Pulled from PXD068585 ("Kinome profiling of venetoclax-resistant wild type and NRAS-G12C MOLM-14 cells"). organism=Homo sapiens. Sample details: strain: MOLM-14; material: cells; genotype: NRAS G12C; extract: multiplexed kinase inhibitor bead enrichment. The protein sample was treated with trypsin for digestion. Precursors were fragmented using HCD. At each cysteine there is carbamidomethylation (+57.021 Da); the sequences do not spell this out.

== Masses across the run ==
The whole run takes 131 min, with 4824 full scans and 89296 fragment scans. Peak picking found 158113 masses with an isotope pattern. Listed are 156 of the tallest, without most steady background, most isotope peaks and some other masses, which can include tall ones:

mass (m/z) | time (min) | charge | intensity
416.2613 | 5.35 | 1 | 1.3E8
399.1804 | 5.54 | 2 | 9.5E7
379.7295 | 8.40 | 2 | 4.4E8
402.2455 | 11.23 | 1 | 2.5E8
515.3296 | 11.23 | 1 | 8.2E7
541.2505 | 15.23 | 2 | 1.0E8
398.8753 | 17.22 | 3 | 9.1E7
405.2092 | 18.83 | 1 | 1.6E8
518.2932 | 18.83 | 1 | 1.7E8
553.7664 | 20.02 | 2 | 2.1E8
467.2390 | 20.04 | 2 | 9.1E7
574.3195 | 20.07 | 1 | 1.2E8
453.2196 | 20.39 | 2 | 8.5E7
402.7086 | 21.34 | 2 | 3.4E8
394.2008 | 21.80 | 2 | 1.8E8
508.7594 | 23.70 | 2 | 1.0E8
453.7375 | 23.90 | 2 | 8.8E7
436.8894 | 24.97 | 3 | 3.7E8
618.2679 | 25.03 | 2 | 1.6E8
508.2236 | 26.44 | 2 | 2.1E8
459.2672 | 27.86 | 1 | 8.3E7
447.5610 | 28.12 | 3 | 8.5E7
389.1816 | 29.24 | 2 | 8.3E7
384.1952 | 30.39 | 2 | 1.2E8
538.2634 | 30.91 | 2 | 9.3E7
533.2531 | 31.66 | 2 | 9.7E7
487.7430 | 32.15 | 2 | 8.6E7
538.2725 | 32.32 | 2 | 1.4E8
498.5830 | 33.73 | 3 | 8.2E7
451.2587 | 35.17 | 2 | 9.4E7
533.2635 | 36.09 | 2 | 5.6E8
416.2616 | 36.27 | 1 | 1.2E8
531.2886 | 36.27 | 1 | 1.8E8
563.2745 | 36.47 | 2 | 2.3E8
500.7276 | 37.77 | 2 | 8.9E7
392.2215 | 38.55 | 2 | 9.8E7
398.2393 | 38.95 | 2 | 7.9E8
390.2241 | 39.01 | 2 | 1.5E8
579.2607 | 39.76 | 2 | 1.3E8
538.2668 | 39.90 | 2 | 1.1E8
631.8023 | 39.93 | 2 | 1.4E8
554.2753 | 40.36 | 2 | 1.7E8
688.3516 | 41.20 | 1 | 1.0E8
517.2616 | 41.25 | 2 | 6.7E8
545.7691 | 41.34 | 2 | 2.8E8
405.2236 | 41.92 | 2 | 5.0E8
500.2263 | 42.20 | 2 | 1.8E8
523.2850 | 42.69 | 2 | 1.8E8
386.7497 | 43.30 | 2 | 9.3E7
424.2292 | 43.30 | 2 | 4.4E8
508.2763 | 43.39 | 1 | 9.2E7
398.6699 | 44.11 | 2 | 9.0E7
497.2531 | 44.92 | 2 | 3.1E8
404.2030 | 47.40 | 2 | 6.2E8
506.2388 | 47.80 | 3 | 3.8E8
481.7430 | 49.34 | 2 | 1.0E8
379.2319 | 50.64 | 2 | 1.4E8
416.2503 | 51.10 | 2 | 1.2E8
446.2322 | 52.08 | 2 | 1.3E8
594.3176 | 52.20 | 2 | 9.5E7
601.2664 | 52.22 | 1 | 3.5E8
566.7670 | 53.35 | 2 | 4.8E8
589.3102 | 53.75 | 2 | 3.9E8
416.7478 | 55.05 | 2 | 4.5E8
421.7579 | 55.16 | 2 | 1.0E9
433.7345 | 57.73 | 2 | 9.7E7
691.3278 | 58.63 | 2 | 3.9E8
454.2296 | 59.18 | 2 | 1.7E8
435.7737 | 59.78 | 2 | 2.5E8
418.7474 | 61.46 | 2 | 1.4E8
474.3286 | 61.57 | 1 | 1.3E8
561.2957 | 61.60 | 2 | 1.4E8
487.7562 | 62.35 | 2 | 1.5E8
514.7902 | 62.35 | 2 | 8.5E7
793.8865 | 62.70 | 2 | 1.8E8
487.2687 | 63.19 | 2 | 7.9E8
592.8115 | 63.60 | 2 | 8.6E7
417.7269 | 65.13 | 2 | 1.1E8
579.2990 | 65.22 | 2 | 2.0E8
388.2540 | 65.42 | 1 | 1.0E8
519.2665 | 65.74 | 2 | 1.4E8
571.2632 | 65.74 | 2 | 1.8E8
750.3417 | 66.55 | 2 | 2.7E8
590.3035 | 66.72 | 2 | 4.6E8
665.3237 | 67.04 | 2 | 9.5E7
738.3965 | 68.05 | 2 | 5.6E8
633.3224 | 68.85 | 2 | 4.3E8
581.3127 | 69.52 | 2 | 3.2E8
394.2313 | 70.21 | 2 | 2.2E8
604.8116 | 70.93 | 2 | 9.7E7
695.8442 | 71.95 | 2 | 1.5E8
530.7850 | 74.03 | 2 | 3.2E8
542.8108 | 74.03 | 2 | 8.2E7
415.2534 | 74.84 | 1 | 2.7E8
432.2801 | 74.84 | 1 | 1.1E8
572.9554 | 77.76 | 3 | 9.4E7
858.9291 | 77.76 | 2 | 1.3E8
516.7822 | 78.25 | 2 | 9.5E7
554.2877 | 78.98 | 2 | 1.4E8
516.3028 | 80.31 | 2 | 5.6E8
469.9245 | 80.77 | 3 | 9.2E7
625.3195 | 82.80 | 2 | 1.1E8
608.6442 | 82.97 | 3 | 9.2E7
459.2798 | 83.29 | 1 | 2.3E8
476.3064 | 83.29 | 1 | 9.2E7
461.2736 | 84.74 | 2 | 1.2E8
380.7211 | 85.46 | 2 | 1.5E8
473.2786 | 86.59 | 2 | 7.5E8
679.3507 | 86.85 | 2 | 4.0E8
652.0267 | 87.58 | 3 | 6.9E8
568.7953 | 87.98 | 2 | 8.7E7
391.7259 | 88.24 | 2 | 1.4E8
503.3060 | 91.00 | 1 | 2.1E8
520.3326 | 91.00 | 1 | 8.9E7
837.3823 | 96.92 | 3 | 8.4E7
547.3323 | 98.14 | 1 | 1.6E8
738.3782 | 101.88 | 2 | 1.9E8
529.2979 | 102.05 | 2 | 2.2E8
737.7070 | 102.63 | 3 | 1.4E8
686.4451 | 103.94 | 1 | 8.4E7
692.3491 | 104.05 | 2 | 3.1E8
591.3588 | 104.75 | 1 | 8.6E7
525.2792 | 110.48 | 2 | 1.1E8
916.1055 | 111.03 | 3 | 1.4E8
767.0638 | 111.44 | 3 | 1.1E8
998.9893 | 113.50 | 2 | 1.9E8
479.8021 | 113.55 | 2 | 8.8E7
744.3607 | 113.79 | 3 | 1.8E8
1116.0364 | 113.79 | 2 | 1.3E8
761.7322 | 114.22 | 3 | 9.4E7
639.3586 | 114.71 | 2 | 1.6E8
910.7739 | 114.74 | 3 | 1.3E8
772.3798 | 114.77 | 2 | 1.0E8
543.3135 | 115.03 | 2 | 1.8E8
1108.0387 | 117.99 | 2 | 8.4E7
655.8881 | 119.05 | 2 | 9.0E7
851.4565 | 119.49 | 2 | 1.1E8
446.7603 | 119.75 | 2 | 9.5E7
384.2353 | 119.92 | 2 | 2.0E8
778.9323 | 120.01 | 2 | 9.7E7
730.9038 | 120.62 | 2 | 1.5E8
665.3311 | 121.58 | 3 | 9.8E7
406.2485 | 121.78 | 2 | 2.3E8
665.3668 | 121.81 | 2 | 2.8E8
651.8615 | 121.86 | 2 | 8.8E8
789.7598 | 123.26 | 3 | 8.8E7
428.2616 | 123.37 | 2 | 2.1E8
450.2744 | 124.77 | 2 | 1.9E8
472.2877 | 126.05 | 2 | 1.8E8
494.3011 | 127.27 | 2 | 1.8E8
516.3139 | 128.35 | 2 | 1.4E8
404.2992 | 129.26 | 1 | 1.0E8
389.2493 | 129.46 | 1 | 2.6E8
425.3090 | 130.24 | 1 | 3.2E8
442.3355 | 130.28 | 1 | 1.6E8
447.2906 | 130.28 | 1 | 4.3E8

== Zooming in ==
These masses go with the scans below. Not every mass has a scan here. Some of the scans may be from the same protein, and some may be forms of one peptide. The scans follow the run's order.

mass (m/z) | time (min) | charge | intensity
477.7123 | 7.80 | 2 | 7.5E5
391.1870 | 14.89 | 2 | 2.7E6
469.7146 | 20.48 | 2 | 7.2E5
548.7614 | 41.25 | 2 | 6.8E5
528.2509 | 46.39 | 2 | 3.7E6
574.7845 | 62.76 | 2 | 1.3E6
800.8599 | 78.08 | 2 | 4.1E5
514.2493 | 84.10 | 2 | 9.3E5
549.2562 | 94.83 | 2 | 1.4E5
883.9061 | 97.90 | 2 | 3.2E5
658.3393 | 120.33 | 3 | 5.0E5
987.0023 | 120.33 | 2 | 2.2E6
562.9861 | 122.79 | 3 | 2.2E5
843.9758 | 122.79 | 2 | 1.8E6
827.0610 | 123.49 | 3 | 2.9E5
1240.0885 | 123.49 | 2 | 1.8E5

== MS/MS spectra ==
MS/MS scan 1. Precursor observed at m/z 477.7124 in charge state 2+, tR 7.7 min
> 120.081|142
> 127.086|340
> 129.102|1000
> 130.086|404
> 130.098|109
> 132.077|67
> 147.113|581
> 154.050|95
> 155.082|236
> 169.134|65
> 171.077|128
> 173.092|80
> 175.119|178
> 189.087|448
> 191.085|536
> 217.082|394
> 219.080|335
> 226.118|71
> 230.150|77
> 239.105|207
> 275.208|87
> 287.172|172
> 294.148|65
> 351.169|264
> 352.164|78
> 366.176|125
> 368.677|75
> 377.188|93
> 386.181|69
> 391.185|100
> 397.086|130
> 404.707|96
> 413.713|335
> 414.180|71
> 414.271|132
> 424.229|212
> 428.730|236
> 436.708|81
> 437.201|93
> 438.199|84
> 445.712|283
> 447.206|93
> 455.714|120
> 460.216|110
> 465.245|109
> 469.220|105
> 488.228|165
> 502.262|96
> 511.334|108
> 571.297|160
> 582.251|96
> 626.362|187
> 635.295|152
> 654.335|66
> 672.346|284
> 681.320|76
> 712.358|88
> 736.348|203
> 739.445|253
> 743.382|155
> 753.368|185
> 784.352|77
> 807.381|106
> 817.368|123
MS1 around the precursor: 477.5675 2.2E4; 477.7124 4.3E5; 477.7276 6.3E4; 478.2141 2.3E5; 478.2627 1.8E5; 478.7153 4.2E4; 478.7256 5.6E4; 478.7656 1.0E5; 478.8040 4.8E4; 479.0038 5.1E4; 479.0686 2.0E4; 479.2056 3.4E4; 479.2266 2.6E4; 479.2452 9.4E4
Peak assignments: 120.081 (imm. F) | 129.102 (y1-H2O) | 130.086 (y1-NH3) | 147.113 (y1) | 155.082 (b2-CH4SO) | 191.085 (a2) | 219.080 (b2) | 230.150 (y2-CH4SO) | 287.172 (y3-CH4SO) | 294.148 (y2) | 351.169 (y3) | 368.677 (y6^2) | 386.181 (TFH internal) | 424.229 (y4-CH4SO) | 445.712 (p-CH4SO^2) | 488.228 (y4) | 571.297 (y5-CH4SO) | 635.295 (y5) | 672.346 (y6-CH4SO) | 736.348 (y6) | 743.382 (y7-CH4SO) | 807.381 (y7)
Best candidate: M[Oxidation]ATFHGM[Oxidation]K (0.99)
Likely interfering peptide: SEIDHVKK [z=2] - 217.082 (b2) | 275.208 (y2) | 511.334 (y4) | 582.251 (b5) | 626.362 (y5) | 681.320 (b6) | 739.445 (y6)

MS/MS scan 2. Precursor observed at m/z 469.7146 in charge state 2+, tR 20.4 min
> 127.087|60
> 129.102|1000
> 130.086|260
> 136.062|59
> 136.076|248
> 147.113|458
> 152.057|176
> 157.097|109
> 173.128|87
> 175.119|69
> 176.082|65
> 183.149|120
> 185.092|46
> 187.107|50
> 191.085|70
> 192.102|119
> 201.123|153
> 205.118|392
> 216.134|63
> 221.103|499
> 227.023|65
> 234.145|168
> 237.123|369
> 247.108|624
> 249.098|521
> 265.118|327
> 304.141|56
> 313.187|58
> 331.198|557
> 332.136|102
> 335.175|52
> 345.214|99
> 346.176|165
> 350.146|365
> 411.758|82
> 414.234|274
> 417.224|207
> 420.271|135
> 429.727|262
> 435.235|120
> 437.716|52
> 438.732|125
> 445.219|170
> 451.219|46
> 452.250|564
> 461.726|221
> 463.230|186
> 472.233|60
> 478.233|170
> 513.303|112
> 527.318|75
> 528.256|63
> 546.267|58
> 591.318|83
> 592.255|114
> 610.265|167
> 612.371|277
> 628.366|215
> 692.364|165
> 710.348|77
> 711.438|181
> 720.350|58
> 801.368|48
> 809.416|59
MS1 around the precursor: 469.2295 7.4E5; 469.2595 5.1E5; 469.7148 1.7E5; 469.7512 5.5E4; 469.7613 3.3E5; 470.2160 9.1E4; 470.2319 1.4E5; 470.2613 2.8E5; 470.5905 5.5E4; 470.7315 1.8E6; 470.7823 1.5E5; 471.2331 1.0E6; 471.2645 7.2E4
Compared with scan 1, this peptide measures about 16.00 Da lighter. Recurring here: scan 1's y1. Moved by the same mass: that scan's y3 to 335.175, y4 to 472.233, y6 to 720.350.
Peak assignments: 129.102 (y1-H2O) | 130.086 (y1-NH3) | 147.113 (y1) | 191.085 (a2) | 335.175 (y3) | 437.716 (p-CH4SO^2) | 472.233 (y4) | 720.350 (y6)
Best candidate: M[Oxidation]ATFHGMK (0.90)

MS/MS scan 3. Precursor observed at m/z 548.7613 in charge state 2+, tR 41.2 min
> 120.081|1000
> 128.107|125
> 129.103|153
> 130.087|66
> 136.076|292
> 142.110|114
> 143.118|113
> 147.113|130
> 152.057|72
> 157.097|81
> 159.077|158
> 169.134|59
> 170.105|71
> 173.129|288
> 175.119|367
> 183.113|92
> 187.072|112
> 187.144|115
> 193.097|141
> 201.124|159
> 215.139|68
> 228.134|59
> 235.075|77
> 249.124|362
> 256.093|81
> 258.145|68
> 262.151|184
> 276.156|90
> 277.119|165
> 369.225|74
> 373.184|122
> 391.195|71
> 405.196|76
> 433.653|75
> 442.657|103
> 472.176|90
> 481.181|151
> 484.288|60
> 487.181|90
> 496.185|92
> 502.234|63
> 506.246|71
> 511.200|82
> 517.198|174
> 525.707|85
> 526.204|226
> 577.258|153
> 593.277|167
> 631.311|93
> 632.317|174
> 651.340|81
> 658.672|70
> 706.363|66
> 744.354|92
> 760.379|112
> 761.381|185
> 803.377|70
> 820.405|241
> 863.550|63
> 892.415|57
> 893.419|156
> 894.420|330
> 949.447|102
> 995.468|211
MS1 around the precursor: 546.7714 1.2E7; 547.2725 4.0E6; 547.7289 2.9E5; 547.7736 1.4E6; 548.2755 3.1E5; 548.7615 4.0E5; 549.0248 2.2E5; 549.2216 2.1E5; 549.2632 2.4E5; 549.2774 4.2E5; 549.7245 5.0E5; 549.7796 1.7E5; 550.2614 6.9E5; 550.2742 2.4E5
Peak assignments: 120.081 (imm. F) | 129.103 (y1-H2O) | 130.087 (y1-NH3) | 147.113 (y1) | 249.124 (a2) | 258.145 (y2-H2O) | 276.156 (y2) | 277.119 (b2) | 405.196 (y3) | 506.246 (y4) | 593.277 (y5) | 706.363 (y6) | 803.377 (y7-NH3) | 820.405 (y7) | 949.447 (y8)
Best candidate: FENLSTEEK (0.99)

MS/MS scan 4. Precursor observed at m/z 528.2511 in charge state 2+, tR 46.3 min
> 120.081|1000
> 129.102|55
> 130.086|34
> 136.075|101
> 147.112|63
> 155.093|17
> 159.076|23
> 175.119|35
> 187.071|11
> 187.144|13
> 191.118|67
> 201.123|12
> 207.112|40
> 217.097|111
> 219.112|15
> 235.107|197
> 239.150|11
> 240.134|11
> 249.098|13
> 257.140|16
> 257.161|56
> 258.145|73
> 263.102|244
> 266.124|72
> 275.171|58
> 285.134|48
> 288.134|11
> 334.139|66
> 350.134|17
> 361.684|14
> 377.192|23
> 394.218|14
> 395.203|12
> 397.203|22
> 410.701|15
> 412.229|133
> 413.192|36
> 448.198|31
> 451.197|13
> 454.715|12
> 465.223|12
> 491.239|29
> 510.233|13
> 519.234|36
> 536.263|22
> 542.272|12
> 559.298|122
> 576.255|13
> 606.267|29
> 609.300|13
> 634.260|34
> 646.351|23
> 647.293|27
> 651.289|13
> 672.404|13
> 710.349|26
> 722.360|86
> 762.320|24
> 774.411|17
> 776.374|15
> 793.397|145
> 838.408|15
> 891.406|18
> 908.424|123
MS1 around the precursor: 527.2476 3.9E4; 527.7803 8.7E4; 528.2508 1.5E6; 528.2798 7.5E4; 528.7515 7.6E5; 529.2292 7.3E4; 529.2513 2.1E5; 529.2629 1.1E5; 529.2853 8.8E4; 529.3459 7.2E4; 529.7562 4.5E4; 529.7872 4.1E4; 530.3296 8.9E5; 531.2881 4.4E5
Peak assignments: 120.081 (imm. F) | 129.102 (y1-H2O) | 130.086 (y1-NH3) | 136.075 (imm. Y) | 147.112 (y1) | 159.076 (DA-CO internal) | 187.071 (DA internal) | 235.107 (a2) | 257.140 (FH-CO internal) | 257.161 (y2-H2O) | 258.145 (y2-NH3) | 263.102 (b2) | 266.124 (HQ internal) | 275.171 (y2) | 285.134 (FH internal) | 334.139 (b3) | 350.134 (DAY internal) | 361.684 (y5^2) | 394.218 (y3-H2O) | 395.203 (y3-NH3) | 397.203 (y6^2) | 412.229 (y3) | 413.192 (FHQ internal) | 448.198 (YFH internal) | 454.715 (y7^2) | 519.234 (AYFH internal) | 542.272 (y4-NH3) | 559.298 (y4) | 576.255 (YFHQ internal) | 722.360 (y5) | 776.374 (y6-NH3) | 793.397 (y6) | 891.406 (y7-NH3) | 908.424 (y7)
Best candidate: FDAYFHQK (0.99)

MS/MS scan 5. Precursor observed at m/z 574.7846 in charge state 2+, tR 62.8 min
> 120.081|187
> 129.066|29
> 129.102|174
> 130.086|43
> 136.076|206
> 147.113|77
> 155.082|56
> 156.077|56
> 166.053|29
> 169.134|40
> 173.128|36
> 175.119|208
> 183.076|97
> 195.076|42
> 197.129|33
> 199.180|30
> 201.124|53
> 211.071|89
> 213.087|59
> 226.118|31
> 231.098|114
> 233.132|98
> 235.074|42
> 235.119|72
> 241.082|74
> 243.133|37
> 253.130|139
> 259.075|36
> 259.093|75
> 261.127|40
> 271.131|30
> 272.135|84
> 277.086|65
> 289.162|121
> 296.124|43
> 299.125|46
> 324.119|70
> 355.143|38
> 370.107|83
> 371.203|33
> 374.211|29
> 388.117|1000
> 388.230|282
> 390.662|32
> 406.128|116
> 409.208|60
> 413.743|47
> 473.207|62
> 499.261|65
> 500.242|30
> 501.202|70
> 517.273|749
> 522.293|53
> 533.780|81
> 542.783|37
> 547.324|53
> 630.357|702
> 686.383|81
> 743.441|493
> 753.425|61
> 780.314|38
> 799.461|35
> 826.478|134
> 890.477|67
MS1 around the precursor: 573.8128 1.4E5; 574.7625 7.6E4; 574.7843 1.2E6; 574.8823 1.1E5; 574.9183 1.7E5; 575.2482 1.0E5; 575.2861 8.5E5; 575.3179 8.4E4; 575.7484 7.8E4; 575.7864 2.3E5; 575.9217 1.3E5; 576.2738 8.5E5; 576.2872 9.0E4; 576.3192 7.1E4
Peak assignments: 175.119 (y1) | 231.098 (a2) | 233.132 (M[Oxidation]L-CO internal) | 241.082 (b2-H2O) | 243.133 (LE internal) | 259.075 (EM[Oxidation]-H2O internal) | 259.093 (b2) | 261.127 (M[Oxidation]L internal) | 272.135 (y2-NH3) | 277.086 (EM[Oxidation] internal) | 289.162 (y2) | 371.203 (y3-NH3) | 374.211 (M[Oxidation]LL internal) | 388.117 (b3-H2O) | 388.230 (y3) | 406.128 (b3) | 499.261 (y4-H2O) | 500.242 (y4-NH3) | 501.202 (b4-H2O) | 517.273 (y4) | 542.783 (p-CH4SO^2) | 630.357 (y5) | 743.441 (y6) | 826.478 (y7-CH4SO) | 890.477 (y7)
Best candidate: EEM[Oxidation]LLEVNR (0.99)

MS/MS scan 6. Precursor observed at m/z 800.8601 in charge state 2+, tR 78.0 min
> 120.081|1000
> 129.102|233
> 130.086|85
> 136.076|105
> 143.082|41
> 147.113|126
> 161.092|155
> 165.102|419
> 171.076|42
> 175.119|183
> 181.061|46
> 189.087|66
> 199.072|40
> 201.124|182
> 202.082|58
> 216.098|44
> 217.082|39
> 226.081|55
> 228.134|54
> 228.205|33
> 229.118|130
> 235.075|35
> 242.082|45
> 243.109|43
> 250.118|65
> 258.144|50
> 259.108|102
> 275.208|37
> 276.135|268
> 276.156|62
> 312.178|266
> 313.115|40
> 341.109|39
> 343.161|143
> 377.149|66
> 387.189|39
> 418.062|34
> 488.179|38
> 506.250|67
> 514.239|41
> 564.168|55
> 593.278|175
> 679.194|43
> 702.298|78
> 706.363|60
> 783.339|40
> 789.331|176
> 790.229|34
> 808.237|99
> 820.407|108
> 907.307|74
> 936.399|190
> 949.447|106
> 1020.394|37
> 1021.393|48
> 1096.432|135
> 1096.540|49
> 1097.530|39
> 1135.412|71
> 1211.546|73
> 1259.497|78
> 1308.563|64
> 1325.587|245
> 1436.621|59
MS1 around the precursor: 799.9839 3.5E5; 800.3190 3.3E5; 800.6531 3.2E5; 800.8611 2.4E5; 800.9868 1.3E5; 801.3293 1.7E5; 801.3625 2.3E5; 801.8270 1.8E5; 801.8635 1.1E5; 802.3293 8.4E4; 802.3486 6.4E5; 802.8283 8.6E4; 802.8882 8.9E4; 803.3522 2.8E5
Against scan 3, this peptide measures about 504.20 Da heavier. The peaks in common include scan 3's y1, y2, y4, y5, y6, y7 and y8.
Peak assignments: 120.081 (imm. F) | 129.102 (y1-H2O) | 130.086 (y1-NH3) | 147.113 (y1) | 161.092 (ST-CO internal) | 171.076 (ST-H2O internal) | 189.087 (ST internal) | 201.124 (LS internal) | 228.134 (NL internal) | 243.109 (QN internal) | 258.144 (y2-H2O) | 259.108 (b2-NH3) | 276.135 (b2) | 276.156 (y2) | 377.149 (NDF internal) | 387.189 (y3-H2O) | 488.179 (b4-NH3) | 506.250 (y4) | 593.278 (y5) | 706.363 (y6) | 820.407 (y7) | 949.447 (y8) | 1211.546 (y10)
Best candidate: FQNDFENLSTEEK (0.99)

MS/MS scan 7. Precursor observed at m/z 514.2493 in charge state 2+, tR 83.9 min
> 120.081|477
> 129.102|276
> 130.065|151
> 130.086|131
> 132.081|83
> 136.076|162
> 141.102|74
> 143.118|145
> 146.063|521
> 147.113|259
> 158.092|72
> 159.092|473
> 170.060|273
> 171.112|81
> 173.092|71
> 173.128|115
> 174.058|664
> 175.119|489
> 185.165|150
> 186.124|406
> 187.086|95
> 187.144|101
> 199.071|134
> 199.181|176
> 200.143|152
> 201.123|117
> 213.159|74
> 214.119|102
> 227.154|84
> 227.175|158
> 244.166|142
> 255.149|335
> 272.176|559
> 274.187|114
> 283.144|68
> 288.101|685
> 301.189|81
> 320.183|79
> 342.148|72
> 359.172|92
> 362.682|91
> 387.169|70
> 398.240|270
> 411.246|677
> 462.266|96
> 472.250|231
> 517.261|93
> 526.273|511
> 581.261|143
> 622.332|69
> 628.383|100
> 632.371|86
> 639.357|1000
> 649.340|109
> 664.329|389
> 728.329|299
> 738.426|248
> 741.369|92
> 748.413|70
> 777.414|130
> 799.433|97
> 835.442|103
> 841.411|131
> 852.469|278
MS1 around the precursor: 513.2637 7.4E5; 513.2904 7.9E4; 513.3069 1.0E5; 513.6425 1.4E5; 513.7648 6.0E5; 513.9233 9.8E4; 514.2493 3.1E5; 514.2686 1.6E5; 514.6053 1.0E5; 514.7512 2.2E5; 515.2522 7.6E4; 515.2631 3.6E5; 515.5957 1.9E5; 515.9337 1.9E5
Peak assignments: 120.081 (imm. F) | 129.102 (y1-H2O) | 130.086 (y1-NH3) | 147.113 (y1) | 159.092 (imm. W) | 272.176 (a2) | 517.261 (y5-CH4SO) | 581.261 (y5) | 664.329 (y6-CH4SO) | 728.329 (y6) | 777.414 (y7-CH4SO) | 841.411 (y7)
Best candidate: WLFGTM[Oxidation]EK (0.99)

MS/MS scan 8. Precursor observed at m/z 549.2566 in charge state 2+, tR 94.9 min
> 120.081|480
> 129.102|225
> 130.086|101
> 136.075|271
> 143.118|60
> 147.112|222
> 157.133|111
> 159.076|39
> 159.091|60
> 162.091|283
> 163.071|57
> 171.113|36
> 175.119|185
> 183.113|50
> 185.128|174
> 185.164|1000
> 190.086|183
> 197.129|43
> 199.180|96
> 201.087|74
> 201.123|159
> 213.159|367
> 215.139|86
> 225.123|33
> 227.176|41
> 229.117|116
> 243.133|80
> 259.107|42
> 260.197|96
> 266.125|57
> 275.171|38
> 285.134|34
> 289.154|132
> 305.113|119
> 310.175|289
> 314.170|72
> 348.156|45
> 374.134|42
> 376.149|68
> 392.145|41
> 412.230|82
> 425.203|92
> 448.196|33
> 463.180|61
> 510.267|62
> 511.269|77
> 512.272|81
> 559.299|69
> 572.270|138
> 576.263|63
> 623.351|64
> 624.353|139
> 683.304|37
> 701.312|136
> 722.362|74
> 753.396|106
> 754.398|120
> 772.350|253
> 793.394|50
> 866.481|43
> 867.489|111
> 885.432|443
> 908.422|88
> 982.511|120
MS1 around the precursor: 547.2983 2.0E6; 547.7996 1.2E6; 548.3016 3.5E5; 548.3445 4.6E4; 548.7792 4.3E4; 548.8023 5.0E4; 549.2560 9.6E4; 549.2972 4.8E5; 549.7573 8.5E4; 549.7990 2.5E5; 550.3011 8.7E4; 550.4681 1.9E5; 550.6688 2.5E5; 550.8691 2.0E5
Against scan 4, the neutral mass is about 42.01 Da heavier. Recurring here: scan 4's y1, y2, y3, y4, y5, y6 and y7. Shifted by that mass: scan 4's b2 to 305.113, b3 to 376.149.
Peak assignments: 120.081 (imm. F) | 129.102 (y1-H2O) | 130.086 (y1-NH3) | 136.075 (imm. Y) | 147.112 (y1) | 162.091 (a1) | 190.086 (b1) | 275.171 (y2) | 305.113 (b2) | 348.156 (a3) | 376.149 (b3) | 412.230 (y3) | 448.196 (YFH internal) | 559.299 (y4) | 722.362 (y5) | 793.394 (y6) | 908.422 (y7)
Best candidate: [Acetyl]-FDAYFHQK (0.85)

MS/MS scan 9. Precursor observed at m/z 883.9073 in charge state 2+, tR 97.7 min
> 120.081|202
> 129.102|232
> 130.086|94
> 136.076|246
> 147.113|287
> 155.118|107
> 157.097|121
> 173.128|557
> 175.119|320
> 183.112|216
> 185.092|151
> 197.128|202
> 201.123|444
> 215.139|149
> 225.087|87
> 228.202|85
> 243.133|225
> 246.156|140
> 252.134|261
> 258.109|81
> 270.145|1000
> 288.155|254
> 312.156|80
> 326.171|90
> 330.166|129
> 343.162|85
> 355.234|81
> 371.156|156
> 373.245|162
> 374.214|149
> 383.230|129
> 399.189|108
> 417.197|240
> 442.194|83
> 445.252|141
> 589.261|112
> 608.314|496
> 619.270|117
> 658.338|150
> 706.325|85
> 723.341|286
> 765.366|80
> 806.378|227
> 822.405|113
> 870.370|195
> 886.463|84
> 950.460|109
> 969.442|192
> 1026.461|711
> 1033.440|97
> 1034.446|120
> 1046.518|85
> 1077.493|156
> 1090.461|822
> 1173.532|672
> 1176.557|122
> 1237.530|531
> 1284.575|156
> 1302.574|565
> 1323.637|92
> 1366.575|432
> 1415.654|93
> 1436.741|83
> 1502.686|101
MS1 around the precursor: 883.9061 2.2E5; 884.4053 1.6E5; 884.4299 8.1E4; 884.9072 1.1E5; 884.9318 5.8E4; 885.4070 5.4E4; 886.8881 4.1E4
Peak assignments: 120.081 (imm. F) | 136.076 (imm. Y) | 173.128 (a2) | 175.119 (y1) | 183.112 (b2-H2O) | 201.123 (b2) | 215.139 (IE-CO internal) | 243.133 (IE internal) | 246.156 (y2) | 270.145 (b3-H2O) | 288.155 (b3) | 312.156 (SIE-H2O internal) | 330.166 (SIE internal) | 374.214 (y3) | 383.230 (b4-H2O) | 417.197 (SSIE internal) | 445.252 (y4) | 608.314 (y5) | 619.270 (y10^2) | 723.341 (y6) | 806.378 (y7-CH4SO) | 870.370 (y7) | 969.442 (y8-CH4SO) | 1026.461 (b9-H2O) | 1033.440 (y8) | 1034.446 (y8 M+1) | 1090.461 (y9) | 1173.532 (y10-CH4SO) | 1237.530 (y10) | 1302.574 (y11-CH4SO) | 1366.575 (y11) | 1415.654 (y12-CH4SO) | 1502.686 (y13-CH4SO)
Best candidate: ISSIEFGYM[Oxidation]DYAQAR (0.99)

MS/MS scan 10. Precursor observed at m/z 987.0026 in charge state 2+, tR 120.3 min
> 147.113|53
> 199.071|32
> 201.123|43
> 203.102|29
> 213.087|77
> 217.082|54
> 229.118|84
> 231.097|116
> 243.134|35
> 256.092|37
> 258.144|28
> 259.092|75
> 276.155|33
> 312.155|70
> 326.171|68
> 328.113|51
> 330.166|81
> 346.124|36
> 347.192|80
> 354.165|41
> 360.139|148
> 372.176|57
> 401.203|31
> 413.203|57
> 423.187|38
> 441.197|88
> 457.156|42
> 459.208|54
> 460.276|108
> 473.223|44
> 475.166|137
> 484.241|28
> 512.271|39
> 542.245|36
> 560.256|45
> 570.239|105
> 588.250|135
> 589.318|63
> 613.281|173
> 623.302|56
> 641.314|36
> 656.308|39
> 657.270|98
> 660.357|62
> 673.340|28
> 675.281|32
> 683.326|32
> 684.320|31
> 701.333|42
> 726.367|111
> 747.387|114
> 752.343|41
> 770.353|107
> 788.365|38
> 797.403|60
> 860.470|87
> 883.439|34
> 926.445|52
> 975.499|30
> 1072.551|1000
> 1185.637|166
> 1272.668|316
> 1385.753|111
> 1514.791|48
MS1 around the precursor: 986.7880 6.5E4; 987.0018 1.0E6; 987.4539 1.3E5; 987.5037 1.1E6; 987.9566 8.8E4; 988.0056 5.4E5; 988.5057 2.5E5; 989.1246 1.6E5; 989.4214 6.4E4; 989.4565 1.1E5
Peak assignments: 147.113 (y1) | 199.071 (DT-H2O internal) | 201.123 (a2) | 203.102 (TE-CO internal) | 213.087 (PD internal) | 217.082 (DT internal) | 229.118 (b2) | 231.097 (TE internal) | 243.134 (EL internal) | 258.144 (y2-H2O) | 259.092 (EE internal) | 276.155 (y2) | 312.155 (b3-H2O) | 326.171 (LPD internal) | 328.113 (DTE-H2O internal) | 330.166 (b3) | 346.124 (DTE internal) | 347.192 (y3) | 354.165 (EEL-H2O internal) | 360.139 (TEE internal) | 372.176 (EEL internal) | 401.203 (ISAE internal) | 413.203 (SLPD internal) | 441.197 (b4-H2O) | 459.208 (b4) | 460.276 (y4) | 473.223 (TEEL internal) | 475.166 (DTEE internal) | 484.241 (PDISA internal) | 560.256 (a5) | 570.239 (b5-H2O) | 588.250 (b5) | 589.318 (y5) | 613.281 (PDISAE internal) | 660.357 (y6) | 673.340 (a6) | 683.326 (b6-H2O) | 701.333 (b6) | 747.387 (y7) | 770.353 (b7-H2O) | 788.365 (b7) | 860.470 (y8) | 883.439 (b8-H2O) | 975.499 (y9) | 1072.551 (y10) | 1185.637 (y11) | 1272.668 (y12) | 1385.753 (y13) | 1514.791 (y14)
Best candidate: LDTEELSLPDISAEIAEK (0.99)

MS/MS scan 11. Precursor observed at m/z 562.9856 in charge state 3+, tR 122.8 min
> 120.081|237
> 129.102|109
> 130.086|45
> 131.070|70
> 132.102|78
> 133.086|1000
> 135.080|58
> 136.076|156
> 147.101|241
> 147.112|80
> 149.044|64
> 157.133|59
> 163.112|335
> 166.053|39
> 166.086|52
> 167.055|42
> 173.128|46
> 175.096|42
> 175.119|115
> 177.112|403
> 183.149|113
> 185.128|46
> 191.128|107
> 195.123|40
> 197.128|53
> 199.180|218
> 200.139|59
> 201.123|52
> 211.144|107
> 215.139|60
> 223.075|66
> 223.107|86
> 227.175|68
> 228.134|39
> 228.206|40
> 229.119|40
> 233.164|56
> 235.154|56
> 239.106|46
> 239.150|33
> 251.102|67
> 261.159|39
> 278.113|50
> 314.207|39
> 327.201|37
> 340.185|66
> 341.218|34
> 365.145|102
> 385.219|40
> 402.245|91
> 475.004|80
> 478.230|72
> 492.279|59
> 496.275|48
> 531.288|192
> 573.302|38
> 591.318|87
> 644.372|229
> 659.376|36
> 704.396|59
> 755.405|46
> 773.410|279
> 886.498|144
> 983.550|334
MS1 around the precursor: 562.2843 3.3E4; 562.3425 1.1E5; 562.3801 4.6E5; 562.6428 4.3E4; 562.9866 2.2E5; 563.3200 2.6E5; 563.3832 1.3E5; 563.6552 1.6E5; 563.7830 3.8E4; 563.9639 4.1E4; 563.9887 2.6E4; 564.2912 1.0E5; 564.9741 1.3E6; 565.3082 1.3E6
Peak assignments: 136.076 (imm. Y) | 175.119 (y1) | 199.180 (a2) | 227.175 (b2) | 314.207 (b3) | 340.185 (PLE internal) | 365.145 (SYN internal) | 385.219 (y3-NH3) | 402.245 (y3) | 478.230 (LSYN internal) | 492.279 (y8^2) | 531.288 (y4) | 573.302 (b5-H2O) | 591.318 (b5) | 644.372 (y5) | 704.396 (b6) | 755.405 (y6-H2O) | 773.410 (y6) | 886.498 (y7) | 983.550 (y8)
Best candidate: LLSYNLPLELENLR (0.99)

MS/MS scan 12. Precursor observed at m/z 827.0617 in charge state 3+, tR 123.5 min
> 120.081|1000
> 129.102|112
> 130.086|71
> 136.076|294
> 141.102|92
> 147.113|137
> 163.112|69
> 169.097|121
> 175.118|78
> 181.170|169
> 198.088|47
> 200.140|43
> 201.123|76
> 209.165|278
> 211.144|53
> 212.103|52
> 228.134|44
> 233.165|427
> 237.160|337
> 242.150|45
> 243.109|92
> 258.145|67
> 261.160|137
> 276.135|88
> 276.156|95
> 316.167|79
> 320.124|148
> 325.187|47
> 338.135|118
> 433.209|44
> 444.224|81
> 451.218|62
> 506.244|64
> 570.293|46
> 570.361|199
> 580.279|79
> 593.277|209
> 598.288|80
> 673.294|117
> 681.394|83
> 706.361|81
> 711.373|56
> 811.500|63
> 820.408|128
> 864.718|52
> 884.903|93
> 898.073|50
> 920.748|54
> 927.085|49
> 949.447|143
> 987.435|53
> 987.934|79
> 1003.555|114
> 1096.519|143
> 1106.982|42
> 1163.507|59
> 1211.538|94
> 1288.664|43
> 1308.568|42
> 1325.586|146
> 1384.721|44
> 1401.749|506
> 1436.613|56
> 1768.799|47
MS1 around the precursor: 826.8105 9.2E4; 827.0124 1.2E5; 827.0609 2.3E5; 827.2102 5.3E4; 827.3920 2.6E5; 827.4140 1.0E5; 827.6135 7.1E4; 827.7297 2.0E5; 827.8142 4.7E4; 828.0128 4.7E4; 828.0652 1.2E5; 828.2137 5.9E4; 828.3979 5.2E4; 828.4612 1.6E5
Against scan 6, the neutral mass is about 878.46 Da heavier. Recurring here: that scan's y1, y2, y4, y5, y6, y7, y8 and y10.
Peak assignments: 120.081 (imm. F) | 129.102 (y1-H2O) | 130.086 (y1-NH3) | 136.076 (imm. Y) | 141.102 (PA-CO internal) | 147.113 (y1) | 169.097 (PA internal) | 200.140 (NL-CO internal) | 201.123 (IS internal) | 211.144 (LP internal) | 228.134 (NL internal) | 233.165 (a2) | 243.109 (QN internal) | 258.145 (y2-H2O) | 261.160 (b2) | 276.135 (FQ internal) | 276.156 (y2) | 316.167 (PAF internal) | 320.124 (SSY-H2O internal) | 338.135 (SSY internal) | 444.224 (PAFQ internal) | 451.218 (ISSY internal) | 506.244 (y4) | 570.293 (a5) | 580.279 (b5-H2O) | 593.277 (y5) | 598.288 (b5) | 673.294 (PAFQND internal) | 706.361 (y6) | 711.373 (b6) | 820.408 (y7) | 884.903 (y15^2) | 949.447 (y8) | 1096.519 (y9) | 1211.538 (y10) | 1308.568 (y11-NH3) | 1325.586 (y11) | 1436.613 (y12-NH3) | 1768.799 (y15)
Best candidate: FISSYLPAFQNDFENLSTEEK (0.99)

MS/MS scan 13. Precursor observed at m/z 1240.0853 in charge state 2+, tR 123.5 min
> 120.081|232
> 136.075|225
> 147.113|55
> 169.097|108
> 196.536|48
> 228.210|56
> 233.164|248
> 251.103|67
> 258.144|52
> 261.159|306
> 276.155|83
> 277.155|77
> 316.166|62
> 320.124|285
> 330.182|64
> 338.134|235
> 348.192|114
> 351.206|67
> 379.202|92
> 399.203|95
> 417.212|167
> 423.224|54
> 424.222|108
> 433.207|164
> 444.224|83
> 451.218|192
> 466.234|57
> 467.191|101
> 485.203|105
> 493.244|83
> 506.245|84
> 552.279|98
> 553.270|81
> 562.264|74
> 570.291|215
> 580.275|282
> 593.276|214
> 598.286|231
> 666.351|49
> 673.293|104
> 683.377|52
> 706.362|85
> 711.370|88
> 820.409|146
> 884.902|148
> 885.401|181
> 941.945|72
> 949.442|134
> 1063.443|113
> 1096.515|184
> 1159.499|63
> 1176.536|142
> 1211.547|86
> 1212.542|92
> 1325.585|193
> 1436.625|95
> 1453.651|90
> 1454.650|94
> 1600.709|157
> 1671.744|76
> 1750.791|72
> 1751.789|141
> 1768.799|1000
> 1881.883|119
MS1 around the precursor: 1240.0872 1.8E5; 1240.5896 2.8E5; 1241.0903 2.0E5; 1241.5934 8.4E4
The same neutral mass as scan 12, in a different charge state and at about the same time. Recurring here: that scan's y6, y7, y8, y9, y10, y11, y15 and y15^2.
Peak assignments: 120.081 (imm. F) | 136.075 (imm. Y) | 147.113 (y1) | 169.097 (PA internal) | 233.164 (a2) | 251.103 (SY internal) | 258.144 (y2-H2O) | 261.159 (b2) | 276.155 (y2) | 277.155 (YL internal) | 316.166 (PAF internal) | 320.124 (SSY-H2O internal) | 330.182 (b3-H2O) | 338.134 (SSY internal) | 348.192 (b3) | 417.212 (b4-H2O) | 444.224 (PAFQ internal) | 451.218 (ISSY internal) | 506.245 (y4) | 570.291 (a5) | 580.275 (b5-H2O) | 593.276 (y5) | 598.286 (b5) | 673.293 (PAFQND internal) | 683.377 (a6) | 706.362 (y6) | 711.370 (b6) | 820.409 (y7) | 884.902 (y15^2) | 885.401 (y15^2 M+1) | 949.442 (y8) | 1096.515 (y9) | 1211.547 (y10) | 1212.542 (y10 M+1) | 1325.585 (y11) | 1436.625 (y12-NH3) | 1453.651 (y12) | 1454.650 (y12 M+1) | 1600.709 (y13) | 1671.744 (y14) | 1750.791 (y15-H2O) | 1751.789 (y15-H2O M+1) | 1768.799 (y15) | 1881.883 (y16)
Best candidate: FISSYLPAFQNDFENLSTEEK (0.99)

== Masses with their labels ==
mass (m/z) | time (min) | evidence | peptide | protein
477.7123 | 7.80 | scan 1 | M[Oxidation]ATFHGM[Oxidation]K | CHKA
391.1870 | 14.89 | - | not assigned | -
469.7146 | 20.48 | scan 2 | M[Oxidation]ATFHGMK | CHKA
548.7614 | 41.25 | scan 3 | FENLSTEEK | CHKA
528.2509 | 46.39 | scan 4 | FDAYFHQK | CHKA
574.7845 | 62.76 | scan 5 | EEM[Oxidation]LLEVNR | CHKA
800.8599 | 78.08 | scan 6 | FQNDFENLSTEEK | CHKA
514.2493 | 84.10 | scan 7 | WLFGTM[Oxidation]EK | CHKA
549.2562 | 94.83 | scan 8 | [Acetyl]-FDAYFHQK | CHKA
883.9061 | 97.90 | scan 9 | ISSIEFGYM[Oxidation]DYAQAR | CHKA
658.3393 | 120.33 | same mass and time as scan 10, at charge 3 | LDTEELSLPDISAEIAEK | CHKA
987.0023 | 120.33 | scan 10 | LDTEELSLPDISAEIAEK | CHKA
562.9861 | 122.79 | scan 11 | LLSYNLPLELENLR | CHKA
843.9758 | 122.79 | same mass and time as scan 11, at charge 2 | LLSYNLPLELENLR | CHKA
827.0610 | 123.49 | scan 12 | FISSYLPAFQNDFENLSTEEK | CHKA
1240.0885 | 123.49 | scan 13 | FISSYLPAFQNDFENLSTEEK | CHKA

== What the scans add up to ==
- Scans 1, 2, 3, 4, 5, 6, 7, 8, 9, 10, 11, 12 and 13: 10 peptides of Choline kinase alpha (CHKA, P35790). These scans cover residues 214-239, 248-255, 277-290, 378-398, 403-411 and 430-452 of its 457 residues.